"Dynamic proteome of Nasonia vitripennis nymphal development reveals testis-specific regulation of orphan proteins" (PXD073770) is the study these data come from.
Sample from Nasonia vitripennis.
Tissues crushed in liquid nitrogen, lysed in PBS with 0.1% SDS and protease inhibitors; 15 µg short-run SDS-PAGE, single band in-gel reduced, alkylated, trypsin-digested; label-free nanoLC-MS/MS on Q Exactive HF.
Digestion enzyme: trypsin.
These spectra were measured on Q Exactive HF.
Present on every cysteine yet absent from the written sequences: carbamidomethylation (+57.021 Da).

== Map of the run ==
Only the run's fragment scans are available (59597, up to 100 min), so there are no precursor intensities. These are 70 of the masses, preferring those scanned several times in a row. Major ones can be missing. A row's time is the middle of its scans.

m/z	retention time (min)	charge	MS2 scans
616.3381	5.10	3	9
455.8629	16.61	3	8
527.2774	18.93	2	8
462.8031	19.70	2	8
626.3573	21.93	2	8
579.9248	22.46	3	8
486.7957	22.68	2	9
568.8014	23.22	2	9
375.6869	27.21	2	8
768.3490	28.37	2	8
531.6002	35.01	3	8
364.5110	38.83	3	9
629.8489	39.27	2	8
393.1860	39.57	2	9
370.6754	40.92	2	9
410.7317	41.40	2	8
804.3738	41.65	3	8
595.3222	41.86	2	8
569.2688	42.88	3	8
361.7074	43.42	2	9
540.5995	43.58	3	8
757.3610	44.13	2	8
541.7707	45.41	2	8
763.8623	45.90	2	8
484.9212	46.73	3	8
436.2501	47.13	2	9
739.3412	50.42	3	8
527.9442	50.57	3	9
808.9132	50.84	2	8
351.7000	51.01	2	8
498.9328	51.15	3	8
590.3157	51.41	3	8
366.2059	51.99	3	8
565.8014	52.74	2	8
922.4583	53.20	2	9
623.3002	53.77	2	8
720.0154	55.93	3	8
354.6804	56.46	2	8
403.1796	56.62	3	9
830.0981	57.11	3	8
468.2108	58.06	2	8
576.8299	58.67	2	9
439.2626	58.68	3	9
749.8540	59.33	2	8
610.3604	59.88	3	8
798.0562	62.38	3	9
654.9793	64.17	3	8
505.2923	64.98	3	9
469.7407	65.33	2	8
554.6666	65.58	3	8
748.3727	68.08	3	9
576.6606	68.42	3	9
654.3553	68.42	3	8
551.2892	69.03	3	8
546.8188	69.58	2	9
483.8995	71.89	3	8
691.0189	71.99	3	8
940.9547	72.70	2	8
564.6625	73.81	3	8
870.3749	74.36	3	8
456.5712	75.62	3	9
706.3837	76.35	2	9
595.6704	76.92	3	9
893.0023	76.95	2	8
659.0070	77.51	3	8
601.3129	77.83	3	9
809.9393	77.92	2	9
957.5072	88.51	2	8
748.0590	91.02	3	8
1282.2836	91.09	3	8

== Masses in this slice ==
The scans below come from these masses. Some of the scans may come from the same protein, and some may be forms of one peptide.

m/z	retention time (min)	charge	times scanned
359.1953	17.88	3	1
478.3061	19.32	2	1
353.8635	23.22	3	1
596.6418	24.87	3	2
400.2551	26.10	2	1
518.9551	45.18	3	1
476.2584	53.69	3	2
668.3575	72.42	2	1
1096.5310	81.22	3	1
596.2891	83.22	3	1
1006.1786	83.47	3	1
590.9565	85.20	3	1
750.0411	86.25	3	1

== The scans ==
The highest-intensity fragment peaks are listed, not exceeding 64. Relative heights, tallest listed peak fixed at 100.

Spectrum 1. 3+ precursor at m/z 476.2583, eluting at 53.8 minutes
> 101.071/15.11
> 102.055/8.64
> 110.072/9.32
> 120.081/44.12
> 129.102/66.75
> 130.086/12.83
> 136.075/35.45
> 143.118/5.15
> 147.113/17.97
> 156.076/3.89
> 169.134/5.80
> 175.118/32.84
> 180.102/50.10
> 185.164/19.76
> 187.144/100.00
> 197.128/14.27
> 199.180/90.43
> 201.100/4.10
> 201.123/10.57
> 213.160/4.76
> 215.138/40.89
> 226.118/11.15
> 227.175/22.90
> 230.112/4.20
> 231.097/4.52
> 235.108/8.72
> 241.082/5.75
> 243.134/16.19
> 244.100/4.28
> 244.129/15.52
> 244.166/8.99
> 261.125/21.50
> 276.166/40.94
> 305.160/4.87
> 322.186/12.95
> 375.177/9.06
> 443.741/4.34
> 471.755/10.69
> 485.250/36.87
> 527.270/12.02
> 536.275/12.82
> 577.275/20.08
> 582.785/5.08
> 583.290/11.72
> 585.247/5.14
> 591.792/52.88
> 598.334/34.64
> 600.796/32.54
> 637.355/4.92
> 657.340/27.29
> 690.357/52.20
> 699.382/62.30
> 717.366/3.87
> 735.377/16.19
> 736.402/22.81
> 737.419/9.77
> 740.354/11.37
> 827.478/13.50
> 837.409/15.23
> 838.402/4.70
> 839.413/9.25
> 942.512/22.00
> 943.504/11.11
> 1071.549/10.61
ID: LLEEDKTLYFR
Confidence: 99%
Source protein: CRAL-TRIO domain-containing protein (A0A7M7QIM4)
Explained peaks: {"175.12": "y1", "322.19": "y2", "485.25": "y3", "598.33": "y4", "699.38": "y5", "827.48": "y6", "1071.55": "y8", "536.28": "y8++", "600.80": "y9++", "657.34": "y10++", "227.18": "b2", "942.51": "b8", "471.76": "b8++", "305.16": "y2-NH3", "527.27": "y8-H2O++", "591.79": "y9-H2O++", "199.18": "a2", "187.14": "int. TL-CO", "197.13": "int. TL-H2O", "215.14": "int. TL", "243.13": "int. LE", "244.13": "int. DK", "102.06": "imm(E)", "120.08": "imm(F)", "136.08": "imm(Y)"}

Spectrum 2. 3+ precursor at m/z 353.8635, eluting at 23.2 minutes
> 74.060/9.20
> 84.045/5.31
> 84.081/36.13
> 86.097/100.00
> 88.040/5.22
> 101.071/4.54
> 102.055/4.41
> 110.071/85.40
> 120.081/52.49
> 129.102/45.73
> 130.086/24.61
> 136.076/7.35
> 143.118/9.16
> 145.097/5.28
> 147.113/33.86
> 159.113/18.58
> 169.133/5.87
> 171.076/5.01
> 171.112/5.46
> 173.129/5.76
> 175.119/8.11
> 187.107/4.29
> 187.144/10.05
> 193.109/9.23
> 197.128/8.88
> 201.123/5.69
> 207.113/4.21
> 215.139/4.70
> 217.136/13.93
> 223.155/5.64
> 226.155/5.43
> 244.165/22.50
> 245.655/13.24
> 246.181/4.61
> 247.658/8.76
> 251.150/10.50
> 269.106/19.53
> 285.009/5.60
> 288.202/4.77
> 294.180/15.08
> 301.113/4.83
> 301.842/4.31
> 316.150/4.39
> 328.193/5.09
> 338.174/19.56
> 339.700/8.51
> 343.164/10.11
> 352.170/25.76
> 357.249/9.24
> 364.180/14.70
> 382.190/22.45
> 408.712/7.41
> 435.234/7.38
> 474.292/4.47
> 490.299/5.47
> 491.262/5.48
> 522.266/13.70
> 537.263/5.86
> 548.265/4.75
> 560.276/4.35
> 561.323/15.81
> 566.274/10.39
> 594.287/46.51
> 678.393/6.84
ID: HMLPSHLPK
Confidence: 99%
Source protein: CRAL-TRIO domain-containing protein (A0A7M7QIM4)
Explained peaks: {"147.11": "y1", "74.06": "y1++", "244.17": "y2", "357.25": "y3", "247.66": "y4++", "678.39": "y6", "339.70": "y6++", "269.11": "b2", "382.19": "b3", "566.27": "b5", "352.17": "b6++", "408.71": "b7++", "129.10": "y1-H2O", "130.09": "y1-NH3", "226.16": "y2-H2O", "364.18": "b3-H2O", "548.27": "b5-H2O", "343.16": "b6-H2O++", "223.16": "int. HL-CO", "251.15": "int. HL", "435.23": "int. LPSH", "84.08": "imm(K-NH3)", "86.10": "imm(L/I)", "110.07": "imm(H)"}

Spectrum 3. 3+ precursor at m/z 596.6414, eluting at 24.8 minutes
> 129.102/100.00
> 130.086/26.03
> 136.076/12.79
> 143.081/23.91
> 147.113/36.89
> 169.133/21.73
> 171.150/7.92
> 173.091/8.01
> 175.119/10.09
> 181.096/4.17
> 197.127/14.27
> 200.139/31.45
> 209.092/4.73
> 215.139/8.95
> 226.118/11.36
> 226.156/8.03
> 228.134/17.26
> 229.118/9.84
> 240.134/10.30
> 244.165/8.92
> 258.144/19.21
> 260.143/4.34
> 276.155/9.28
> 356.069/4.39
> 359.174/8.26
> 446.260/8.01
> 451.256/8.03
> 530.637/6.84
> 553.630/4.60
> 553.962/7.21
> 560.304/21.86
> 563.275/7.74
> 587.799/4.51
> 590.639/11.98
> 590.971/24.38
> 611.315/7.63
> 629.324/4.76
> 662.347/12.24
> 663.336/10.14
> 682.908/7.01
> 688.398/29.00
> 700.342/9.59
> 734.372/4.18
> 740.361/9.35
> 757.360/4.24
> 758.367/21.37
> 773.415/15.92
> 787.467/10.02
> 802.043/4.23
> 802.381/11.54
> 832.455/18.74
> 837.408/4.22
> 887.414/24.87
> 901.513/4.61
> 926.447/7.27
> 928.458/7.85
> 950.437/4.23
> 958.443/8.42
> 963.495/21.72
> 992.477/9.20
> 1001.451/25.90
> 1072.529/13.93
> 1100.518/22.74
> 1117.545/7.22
ID: ELRETEENVKNGIEK
Confidence: 99%
Source protein: CRAL-TRIO domain-containing protein (A0A7M7QIM4)
Explained peaks: {"147.11": "y1", "276.16": "y2", "446.26": "y4", "560.30": "y5", "688.40": "y6", "787.47": "y7", "901.51": "y8", "451.26": "y8++", "553.63": "y14+++", "629.32": "b5", "758.37": "b6", "887.41": "b7", "1001.45": "b8", "1100.52": "b9", "700.34": "b12++", "129.10": "y1-H2O", "130.09": "y1-NH3", "258.14": "y2-H2O", "611.32": "b5-H2O", "740.36": "b6-H2O", "215.14": "a2", "1072.53": "a9", "590.64": "prec-H2O+++", "590.97": "prec-NH3+++", "553.96": "y14+++ M+1"}
Probably mixed in: NIMAVVNHHR [z=2] - y1 175.12, b2 228.13, b3 359.17, y4 563.28, y5 662.35, y7 832.46, y8 963.50

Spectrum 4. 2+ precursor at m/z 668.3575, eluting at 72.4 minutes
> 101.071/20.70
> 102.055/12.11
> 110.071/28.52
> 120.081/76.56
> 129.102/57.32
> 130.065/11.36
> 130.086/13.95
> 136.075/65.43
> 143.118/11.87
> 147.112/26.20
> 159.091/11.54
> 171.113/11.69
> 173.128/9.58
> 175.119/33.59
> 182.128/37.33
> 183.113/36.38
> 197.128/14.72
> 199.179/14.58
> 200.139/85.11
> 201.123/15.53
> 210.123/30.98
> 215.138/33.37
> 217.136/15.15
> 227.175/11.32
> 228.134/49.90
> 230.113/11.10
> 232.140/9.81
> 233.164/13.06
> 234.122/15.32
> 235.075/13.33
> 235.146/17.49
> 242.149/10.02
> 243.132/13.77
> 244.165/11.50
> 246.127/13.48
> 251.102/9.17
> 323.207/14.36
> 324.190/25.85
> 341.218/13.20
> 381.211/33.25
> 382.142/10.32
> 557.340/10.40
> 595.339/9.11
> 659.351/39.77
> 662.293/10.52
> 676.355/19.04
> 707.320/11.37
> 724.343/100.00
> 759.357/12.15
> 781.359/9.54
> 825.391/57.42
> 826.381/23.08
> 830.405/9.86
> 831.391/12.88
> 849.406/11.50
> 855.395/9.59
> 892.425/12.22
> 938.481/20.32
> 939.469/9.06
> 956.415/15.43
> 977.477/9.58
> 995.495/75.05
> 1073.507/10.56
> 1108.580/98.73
ID: QVLGLTPSFSMR
Confidence: 99%
Source protein: CRAL-TRIO domain-containing protein (A0A7M7QIM4)
Explained peaks: {"175.12": "y1", "724.34": "y6", "825.39": "y7", "938.48": "y8", "995.50": "y9", "1108.58": "y10", "228.13": "b2", "341.22": "b3", "707.32": "y6-NH3", "977.48": "y9-H2O", "210.12": "b2-H2O", "323.21": "b3-H2O", "324.19": "b3-NH3", "381.21": "b4-NH3", "595.34": "b6-NH3", "101.07": "a1", "200.14": "a2", "659.35": "prec-H2O++", "143.12": "int. LG-CO", "171.11": "int. LG", "197.13": "int. LT-H2O", "215.14": "int. LT", "120.08": "imm(F)"}

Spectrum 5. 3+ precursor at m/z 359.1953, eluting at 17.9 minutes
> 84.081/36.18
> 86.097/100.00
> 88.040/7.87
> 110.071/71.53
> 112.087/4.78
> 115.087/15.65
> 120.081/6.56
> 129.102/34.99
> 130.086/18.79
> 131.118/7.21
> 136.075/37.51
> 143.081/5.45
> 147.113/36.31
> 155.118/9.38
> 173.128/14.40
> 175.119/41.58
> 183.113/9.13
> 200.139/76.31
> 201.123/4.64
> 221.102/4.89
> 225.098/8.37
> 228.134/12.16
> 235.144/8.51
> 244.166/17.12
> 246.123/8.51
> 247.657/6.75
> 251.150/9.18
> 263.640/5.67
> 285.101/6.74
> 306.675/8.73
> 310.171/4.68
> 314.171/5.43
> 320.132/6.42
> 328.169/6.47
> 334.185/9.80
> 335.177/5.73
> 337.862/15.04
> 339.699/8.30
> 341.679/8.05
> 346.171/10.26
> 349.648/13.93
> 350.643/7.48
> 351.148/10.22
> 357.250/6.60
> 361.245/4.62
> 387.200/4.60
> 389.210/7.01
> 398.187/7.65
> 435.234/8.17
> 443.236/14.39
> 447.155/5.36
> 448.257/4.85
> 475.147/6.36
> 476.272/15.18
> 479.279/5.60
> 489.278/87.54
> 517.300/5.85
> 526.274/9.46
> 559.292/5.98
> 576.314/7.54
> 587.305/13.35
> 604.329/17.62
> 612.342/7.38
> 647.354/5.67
Against scan 2, the neutral mass is about 16.00 Da heavier. Recurring here: that scan's y1, y2, y3, y4++ and y6++. Moved by the same mass: that scan's b2 to 285.10, b3 to 398.19.
ID: HM[Oxidation]LPSHLPK
Confidence: 99%
Source protein: CRAL-TRIO domain-containing protein (A0A7M7QIM4)
Explained peaks: {"147.11": "y1", "244.17": "y2", "357.25": "y3", "247.66": "y4++", "339.70": "y6++", "285.10": "b2", "398.19": "b3", "129.10": "y1-H2O", "130.09": "y1-NH3", "221.10": "b2-CH4SO", "334.19": "b3-CH4SO", "337.86": "prec-CH4SO+++", "435.23": "int. LPSH", "84.08": "imm(K-NH3)", "86.10": "imm(L/I)", "110.07": "imm(H)"}

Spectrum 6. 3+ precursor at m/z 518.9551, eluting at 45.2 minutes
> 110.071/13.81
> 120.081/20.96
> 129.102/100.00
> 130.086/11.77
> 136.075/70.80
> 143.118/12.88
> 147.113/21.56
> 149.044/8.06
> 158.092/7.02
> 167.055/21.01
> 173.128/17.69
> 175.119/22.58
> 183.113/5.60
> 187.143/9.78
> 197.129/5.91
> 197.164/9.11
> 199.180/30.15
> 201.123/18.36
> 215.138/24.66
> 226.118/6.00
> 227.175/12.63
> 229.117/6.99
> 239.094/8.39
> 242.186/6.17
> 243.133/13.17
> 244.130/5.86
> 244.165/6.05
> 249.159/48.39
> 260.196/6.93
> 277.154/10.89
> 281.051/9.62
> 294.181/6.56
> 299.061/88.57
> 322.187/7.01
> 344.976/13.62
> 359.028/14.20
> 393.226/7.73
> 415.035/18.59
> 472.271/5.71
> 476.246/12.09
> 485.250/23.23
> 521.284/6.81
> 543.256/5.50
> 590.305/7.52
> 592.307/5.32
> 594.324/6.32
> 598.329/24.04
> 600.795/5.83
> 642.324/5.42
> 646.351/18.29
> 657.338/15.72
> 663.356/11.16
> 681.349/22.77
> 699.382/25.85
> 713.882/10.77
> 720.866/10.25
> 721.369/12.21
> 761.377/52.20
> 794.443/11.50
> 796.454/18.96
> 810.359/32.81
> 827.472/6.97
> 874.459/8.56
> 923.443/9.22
Relative to scan 1, this peptide measures about 128.09 Da heavier. Shared peaks include scan 1's y1, y2, y3, y4, y5, y6, y9++ and y10++.
ID: KLLEEDKTLYFR
Confidence: 99%
Source protein: CRAL-TRIO domain-containing protein (A0A7M7QIM4)
Explained peaks: {"175.12": "y1", "322.19": "y2", "485.25": "y3", "243.13": "y3++", "598.33": "y4", "699.38": "y5", "827.47": "y6", "600.80": "y9++", "657.34": "y10++", "713.88": "y11++", "242.19": "b2", "158.09": "y1-NH3", "120.08": "imm(F)", "136.08": "imm(Y)"}
Probably mixed in: YLDGLTAER [z=2] - b2 277.15, y4 476.25, y6 646.35, y7 761.38, y8 874.46

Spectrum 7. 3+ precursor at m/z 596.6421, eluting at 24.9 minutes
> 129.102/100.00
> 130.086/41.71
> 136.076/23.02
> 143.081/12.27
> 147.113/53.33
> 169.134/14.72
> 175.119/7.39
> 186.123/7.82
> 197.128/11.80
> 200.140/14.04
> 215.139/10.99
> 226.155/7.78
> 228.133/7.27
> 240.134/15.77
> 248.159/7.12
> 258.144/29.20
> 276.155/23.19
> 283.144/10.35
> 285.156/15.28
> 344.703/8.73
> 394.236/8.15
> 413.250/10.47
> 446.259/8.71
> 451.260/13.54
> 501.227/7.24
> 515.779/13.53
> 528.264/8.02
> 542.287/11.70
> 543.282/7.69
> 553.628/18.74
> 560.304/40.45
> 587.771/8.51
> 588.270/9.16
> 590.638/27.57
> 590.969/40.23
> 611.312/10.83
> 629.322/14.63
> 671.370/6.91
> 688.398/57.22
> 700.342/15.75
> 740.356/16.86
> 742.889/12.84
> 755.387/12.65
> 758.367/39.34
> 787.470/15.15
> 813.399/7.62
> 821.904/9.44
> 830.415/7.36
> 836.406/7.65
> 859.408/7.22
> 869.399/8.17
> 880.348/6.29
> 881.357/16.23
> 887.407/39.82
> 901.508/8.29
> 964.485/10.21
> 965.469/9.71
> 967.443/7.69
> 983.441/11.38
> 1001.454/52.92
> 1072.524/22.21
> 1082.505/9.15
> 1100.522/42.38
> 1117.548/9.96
Same precursor as scan 3 and at about the same time. Recurring here: that scan's y2, y4, y5, y6, y7, y8, y8++ and y14+++.
ID: ELRETEENVKNGIEK
Confidence: 99%
Source protein: CRAL-TRIO domain-containing protein (A0A7M7QIM4)
Explained peaks: {"147.11": "y1", "276.16": "y2", "446.26": "y4", "560.30": "y5", "688.40": "y6", "344.70": "y6++", "787.47": "y7", "394.24": "y7++", "901.51": "y8", "451.26": "y8++", "515.78": "y9++", "553.63": "y14+++", "629.32": "b5", "758.37": "b6", "887.41": "b7", "1001.45": "b8", "501.23": "b8++", "1100.52": "b9", "700.34": "b12++", "129.10": "y1-H2O", "130.09": "y1-NH3", "258.14": "y2-H2O", "542.29": "y5-H2O", "543.28": "y5-NH3", "671.37": "y6-NH3", "611.31": "b5-H2O", "740.36": "b6-H2O", "869.40": "b7-H2O", "983.44": "b8-H2O", "1082.51": "b9-H2O", "215.14": "a2", "859.41": "a7", "1072.52": "a9", "590.64": "prec-H2O+++", "590.97": "prec-NH3+++", "285.16": "int. NGI", "413.25": "int. KNGI"}

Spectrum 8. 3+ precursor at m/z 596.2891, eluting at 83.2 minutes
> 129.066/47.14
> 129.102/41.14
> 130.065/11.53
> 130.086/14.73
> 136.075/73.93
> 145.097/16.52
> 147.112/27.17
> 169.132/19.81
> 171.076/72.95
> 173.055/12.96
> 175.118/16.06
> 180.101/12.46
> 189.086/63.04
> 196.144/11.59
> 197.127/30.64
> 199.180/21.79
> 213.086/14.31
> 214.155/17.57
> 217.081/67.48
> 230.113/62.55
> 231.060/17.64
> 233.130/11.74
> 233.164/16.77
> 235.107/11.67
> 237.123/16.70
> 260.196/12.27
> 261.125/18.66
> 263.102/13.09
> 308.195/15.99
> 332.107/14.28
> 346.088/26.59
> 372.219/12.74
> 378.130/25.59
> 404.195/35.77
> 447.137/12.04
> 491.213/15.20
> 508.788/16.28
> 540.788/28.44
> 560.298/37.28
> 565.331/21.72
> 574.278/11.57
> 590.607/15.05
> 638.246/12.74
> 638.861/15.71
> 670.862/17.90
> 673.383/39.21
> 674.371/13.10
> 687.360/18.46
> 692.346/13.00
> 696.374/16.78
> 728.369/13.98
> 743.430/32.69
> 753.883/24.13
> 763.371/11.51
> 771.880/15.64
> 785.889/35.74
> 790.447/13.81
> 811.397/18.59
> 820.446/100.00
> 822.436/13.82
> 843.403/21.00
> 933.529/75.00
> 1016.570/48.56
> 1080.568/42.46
ID: TDDDFLM[Oxidation]IFLRPCK
Confidence: 99%
Source protein: CRAL-TRIO domain-containing protein (A0A7M7QIM4)
Explained peaks: {"147.11": "y1", "404.20": "y3", "560.30": "y4", "673.38": "y5", "820.45": "y6", "933.53": "y7", "1080.57": "y8", "540.79": "y8++", "670.86": "y10++", "728.37": "y11++", "785.89": "y12++", "843.40": "y13++", "217.08": "b2", "332.11": "b3", "447.14": "b4", "129.10": "y1-H2O", "130.09": "y1-NH3", "1016.57": "y8-CH4SO", "508.79": "y8-CH4SO++", "638.86": "y10-CH4SO++", "696.37": "y11-CH4SO++", "189.09": "a2", "590.61": "prec-NH3+++", "231.06": "int. DD", "233.13": "int. LM[Oxidation]-CO", "235.11": "int. DF-CO", "261.13": "int. LM[Oxidation]", "263.10": "int. DF", "346.09": "int. DDD", "378.13": "int. DDF", "491.21": "int. DDFL"}

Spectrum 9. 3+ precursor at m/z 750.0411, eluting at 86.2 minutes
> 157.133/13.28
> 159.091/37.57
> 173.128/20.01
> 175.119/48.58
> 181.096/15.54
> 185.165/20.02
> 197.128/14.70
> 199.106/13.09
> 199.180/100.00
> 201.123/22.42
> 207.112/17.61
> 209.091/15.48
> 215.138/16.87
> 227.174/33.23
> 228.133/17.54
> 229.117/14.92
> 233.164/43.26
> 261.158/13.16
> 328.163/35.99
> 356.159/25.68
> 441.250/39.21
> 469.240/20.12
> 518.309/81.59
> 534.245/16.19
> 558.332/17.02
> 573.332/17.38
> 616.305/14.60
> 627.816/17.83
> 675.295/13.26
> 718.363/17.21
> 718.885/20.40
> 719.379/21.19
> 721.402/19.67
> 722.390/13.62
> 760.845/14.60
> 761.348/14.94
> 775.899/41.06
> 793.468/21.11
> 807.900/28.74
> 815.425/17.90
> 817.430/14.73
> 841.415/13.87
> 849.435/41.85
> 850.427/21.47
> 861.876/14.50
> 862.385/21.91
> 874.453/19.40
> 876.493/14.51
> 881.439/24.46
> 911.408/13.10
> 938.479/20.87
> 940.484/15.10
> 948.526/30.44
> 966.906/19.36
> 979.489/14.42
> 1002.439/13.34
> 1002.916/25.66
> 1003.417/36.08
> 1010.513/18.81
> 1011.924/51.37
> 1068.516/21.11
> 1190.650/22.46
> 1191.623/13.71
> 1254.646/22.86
ID: EPFLFNM[Oxidation]VWQM[Oxidation]FKPFVR
Confidence: 90%
Source protein: CRAL-TRIO domain-containing protein (A0A7M7QIM4)
Explained peaks: {"175.12": "y1", "518.31": "y4", "793.47": "y6", "1254.65": "y9", "807.90": "y12++", "881.44": "y13++", "1190.65": "y9-CH4SO", "775.90": "y12-CH4SO++", "849.44": "y13-CH4SO++", "209.09": "b2-H2O", "356.16": "b3-H2O", "469.24": "b4-H2O", "616.31": "b5-H2O", "199.11": "a2", "159.09": "imm(W)"}

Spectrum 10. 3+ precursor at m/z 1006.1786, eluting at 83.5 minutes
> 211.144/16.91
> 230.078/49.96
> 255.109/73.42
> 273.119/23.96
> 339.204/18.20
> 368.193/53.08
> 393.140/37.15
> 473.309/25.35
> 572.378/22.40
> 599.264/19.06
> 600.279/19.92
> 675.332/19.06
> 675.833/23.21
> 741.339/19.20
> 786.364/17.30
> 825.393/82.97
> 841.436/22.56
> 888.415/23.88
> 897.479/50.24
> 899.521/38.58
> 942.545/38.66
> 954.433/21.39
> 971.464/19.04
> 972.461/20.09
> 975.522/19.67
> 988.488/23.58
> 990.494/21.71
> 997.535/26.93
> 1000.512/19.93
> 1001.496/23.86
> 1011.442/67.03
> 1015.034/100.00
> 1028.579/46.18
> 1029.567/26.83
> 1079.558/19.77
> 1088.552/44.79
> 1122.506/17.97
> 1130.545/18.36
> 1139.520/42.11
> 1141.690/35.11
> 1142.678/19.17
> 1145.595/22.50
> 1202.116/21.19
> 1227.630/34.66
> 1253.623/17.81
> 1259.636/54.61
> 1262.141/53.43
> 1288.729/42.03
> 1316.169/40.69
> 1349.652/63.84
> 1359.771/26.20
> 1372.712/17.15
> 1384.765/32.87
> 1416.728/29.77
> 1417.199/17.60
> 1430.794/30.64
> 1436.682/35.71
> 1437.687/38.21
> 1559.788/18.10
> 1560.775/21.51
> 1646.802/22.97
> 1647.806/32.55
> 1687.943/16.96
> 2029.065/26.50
ID: NASLLDNLM[Oxidation]PEDEKAAFLENNVVNVLK
Confidence: 99%
Source protein: CRAL-TRIO domain-containing protein (A0A7M7QIM4)
Explained peaks: {"473.31": "y4", "572.38": "y5", "899.52": "y8", "1028.58": "y9", "1288.73": "y11", "1359.77": "y12", "1430.79": "y13", "1687.94": "y15", "2029.07": "y18", "1015.03": "y18++", "1088.55": "y19++", "1202.12": "y21++", "1259.64": "y22++", "1316.17": "y23++", "1372.71": "y24++", "273.12": "b3", "841.44": "b8", "988.49": "b9", "1079.56": "y19-H2O++", "1227.63": "y22-CH4SO++", "255.11": "b3-H2O", "368.19": "b4-H2O", "971.46": "b9-NH3", "1000.51": "prec-NH3+++", "599.26": "int. PEDEK", "972.46": "b9-NH3 M+1"}

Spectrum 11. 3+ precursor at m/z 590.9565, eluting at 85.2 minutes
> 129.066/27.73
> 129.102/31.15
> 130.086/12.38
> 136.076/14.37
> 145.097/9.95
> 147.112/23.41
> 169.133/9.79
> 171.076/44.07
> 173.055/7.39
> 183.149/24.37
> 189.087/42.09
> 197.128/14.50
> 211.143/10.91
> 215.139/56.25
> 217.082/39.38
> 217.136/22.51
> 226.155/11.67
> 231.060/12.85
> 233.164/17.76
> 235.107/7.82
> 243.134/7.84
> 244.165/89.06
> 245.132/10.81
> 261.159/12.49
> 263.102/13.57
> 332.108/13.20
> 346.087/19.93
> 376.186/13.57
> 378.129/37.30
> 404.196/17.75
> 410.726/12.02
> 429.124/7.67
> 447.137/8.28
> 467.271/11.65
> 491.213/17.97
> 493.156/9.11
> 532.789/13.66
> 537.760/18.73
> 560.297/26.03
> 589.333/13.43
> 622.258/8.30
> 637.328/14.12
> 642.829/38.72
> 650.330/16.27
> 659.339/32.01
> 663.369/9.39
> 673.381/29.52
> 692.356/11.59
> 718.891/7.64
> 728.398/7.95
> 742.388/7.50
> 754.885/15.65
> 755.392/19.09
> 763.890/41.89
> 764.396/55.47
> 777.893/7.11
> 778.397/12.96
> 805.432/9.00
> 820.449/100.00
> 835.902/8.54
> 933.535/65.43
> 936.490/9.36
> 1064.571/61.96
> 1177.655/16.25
Against scan 8, the neutral mass is about 16.00 Da lighter. The peaks in common include that scan's b3, b4, y1, y3, y4, y5, y6 and y7. Shifted by that mass, divided by the ion's charge: that scan's y8 to 1064.57, y8++ to 532.79, y12++ to 777.89.
ID: TDDDFLMIFLRPCK
Confidence: 98%
Source protein: CRAL-TRIO domain-containing protein (A0A7M7QIM4)
Explained peaks: {"147.11": "y1", "404.20": "y3", "560.30": "y4", "673.38": "y5", "820.45": "y6", "410.73": "y6++", "933.54": "y7", "467.27": "y7++", "1064.57": "y8", "532.79": "y8++", "1177.66": "y9", "589.33": "y9++", "777.89": "y12++", "217.08": "b2", "332.11": "b3", "447.14": "b4", "129.10": "y1-H2O", "130.09": "y1-NH3", "429.12": "b4-H2O", "189.09": "a2", "346.09": "int. DDD", "376.19": "int. DFL", "378.13": "int. DDF", "491.21": "int. DDFL", "493.16": "int. DDDF", "778.40": "y12++ M+1"}

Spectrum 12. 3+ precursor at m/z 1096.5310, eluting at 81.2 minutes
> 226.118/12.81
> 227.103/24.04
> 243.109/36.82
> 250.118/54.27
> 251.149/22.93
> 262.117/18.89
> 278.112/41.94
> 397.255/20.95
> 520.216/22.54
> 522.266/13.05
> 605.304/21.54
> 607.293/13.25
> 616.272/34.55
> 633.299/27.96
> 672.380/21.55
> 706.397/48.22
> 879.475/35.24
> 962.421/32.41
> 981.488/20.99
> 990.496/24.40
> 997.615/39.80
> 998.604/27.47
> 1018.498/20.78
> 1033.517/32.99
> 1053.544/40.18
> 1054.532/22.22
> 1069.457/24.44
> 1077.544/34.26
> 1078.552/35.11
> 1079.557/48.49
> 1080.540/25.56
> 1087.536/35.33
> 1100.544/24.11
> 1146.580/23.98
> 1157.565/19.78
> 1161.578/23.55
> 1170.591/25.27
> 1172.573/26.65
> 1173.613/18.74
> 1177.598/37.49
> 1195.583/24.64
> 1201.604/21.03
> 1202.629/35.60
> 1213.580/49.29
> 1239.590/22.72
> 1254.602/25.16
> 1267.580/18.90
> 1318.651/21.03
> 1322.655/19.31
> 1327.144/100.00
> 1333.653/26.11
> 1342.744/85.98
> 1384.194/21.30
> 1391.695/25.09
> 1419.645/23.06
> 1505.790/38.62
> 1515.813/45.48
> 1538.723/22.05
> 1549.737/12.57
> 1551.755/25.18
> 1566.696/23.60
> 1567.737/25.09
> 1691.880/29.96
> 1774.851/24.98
ID: NYGGQLPEIDYTGADWYPVITKYEDHIK isolated at M+2
Confidence: 90%
Source protein: CRAL-TRIO domain-containing protein (A0A7M7QIM4)
Explained peaks: {"397.26": "y3", "1033.52": "y8", "1342.74": "y11", "1505.79": "y12", "1691.88": "y13", "1018.50": "y17++", "1157.57": "y19++", "1327.14": "y22++", "278.11": "b2", "520.22": "b5", "633.30": "b6", "1318.65": "y22-NH3++", "616.27": "b6-NH3", "250.12": "a2", "605.30": "a6", "243.11": "int. GGQ"}

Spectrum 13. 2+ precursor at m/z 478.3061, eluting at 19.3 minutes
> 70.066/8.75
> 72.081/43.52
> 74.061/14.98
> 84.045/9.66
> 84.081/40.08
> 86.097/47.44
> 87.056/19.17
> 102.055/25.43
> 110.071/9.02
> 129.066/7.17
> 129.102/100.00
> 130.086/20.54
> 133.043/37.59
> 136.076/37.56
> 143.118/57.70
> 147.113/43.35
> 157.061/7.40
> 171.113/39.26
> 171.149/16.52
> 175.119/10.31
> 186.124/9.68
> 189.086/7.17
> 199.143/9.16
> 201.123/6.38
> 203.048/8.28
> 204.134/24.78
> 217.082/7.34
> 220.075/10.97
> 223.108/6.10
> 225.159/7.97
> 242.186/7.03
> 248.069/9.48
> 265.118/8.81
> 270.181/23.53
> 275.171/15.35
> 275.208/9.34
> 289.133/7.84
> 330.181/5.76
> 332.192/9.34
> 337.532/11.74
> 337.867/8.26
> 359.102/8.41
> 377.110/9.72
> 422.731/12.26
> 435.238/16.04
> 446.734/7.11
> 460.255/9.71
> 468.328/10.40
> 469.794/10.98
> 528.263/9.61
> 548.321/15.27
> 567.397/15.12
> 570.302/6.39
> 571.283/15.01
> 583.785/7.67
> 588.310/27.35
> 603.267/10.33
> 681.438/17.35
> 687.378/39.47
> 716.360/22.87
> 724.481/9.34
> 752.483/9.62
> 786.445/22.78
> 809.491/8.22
ID: RVLVVNAGK
Confidence: 99%
Source protein: CRAL-TRIO domain-containing protein (A0A7M7QIM4)
Explained peaks: {"147.11": "y1", "204.13": "y2", "275.17": "y3", "468.33": "b4", "567.40": "b5", "681.44": "b6", "752.48": "b7", "809.49": "b8", "129.10": "y1-H2O", "130.09": "y1-NH3", "186.12": "y2-H2O", "724.48": "a7", "469.79": "prec-NH3++", "72.08": "imm(V)", "84.08": "imm(K-NH3)", "86.10": "imm(L/I)", "87.06": "imm(N)"}
Probably mixed in: GIVVQQGGAK [z=2] - b2 171.11, b3 270.18, y4 332.19, y6 588.31, y7 687.38, y8 786.45

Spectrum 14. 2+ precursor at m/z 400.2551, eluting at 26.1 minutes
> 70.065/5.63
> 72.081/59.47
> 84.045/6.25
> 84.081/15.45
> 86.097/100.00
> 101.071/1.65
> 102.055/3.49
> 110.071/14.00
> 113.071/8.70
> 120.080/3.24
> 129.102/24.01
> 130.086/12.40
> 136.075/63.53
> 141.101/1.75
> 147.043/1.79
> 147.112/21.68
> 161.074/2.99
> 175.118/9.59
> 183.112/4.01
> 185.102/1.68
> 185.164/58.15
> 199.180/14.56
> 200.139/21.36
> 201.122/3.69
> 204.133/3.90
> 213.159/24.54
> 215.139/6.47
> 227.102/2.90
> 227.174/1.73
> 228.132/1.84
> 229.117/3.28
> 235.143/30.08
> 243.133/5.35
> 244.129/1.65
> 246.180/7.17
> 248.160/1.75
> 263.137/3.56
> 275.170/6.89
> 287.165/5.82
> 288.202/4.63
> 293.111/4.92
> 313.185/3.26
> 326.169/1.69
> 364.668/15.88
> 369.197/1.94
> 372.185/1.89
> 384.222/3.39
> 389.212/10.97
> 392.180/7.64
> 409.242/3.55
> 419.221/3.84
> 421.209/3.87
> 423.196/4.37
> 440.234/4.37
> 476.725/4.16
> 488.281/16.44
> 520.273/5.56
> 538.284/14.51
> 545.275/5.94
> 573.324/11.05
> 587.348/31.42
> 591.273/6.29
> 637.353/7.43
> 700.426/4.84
Compared with scan 13, this peptide measures about 156.10 Da lighter. Recurring here: scan 13's y1, y2 and y3.
ID: VLVVNAGK
Confidence: 99%
Source protein: CRAL-TRIO domain-containing protein (A0A7M7QIM4)
Explained peaks: {"147.11": "y1", "204.13": "y2", "275.17": "y3", "389.21": "y4", "488.28": "y5", "587.35": "y6", "700.43": "y7", "213.16": "b2", "129.10": "y1-H2O", "130.09": "y1-NH3", "372.19": "y4-NH3", "185.16": "a2", "313.19": "int. VVN", "384.22": "int. VVNA", "72.08": "imm(V)", "84.08": "imm(K-NH3)", "86.10": "imm(L/I)"}

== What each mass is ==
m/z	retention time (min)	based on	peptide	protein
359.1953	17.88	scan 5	HM[Oxidation]LPSHLPK	CRAL-TRIO domain-containing protein (A0A7M7QIM4)
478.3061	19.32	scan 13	RVLVVNAGK	CRAL-TRIO domain-containing protein (A0A7M7QIM4)
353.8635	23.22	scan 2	HMLPSHLPK	CRAL-TRIO domain-containing protein (A0A7M7QIM4)
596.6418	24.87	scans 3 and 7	ELRETEENVKNGIEK	CRAL-TRIO domain-containing protein (A0A7M7QIM4)
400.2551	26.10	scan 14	VLVVNAGK	CRAL-TRIO domain-containing protein (A0A7M7QIM4)
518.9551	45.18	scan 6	KLLEEDKTLYFR	CRAL-TRIO domain-containing protein (A0A7M7QIM4)
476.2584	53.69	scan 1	LLEEDKTLYFR	CRAL-TRIO domain-containing protein (A0A7M7QIM4)
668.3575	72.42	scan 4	QVLGLTPSFSMR	CRAL-TRIO domain-containing protein (A0A7M7QIM4)
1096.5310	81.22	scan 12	NYGGQLPEIDYTGADWYPVITKYEDHIK isolated at M+2	CRAL-TRIO domain-containing protein (A0A7M7QIM4)
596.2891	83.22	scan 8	TDDDFLM[Oxidation]IFLRPCK	CRAL-TRIO domain-containing protein (A0A7M7QIM4)
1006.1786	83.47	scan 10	NASLLDNLM[Oxidation]PEDEKAAFLENNVVNVLK	CRAL-TRIO domain-containing protein (A0A7M7QIM4)
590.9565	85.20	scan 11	TDDDFLMIFLRPCK	CRAL-TRIO domain-containing protein (A0A7M7QIM4)
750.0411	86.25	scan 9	EPFLFNM[Oxidation]VWQM[Oxidation]FKPFVR	CRAL-TRIO domain-containing protein (A0A7M7QIM4)

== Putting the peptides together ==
- Scans 1, 2, 3, 4, 5, 6, 7, 8, 9, 10, 11, 12, 13 and 14: 11 peptides of CRAL-TRIO domain-containing protein (A0A7M7QIM4). These scans cover residues 22-36, 39-64, 84-110, 118-126, 173-184, 205-221 and 241-277 of its 288 residues.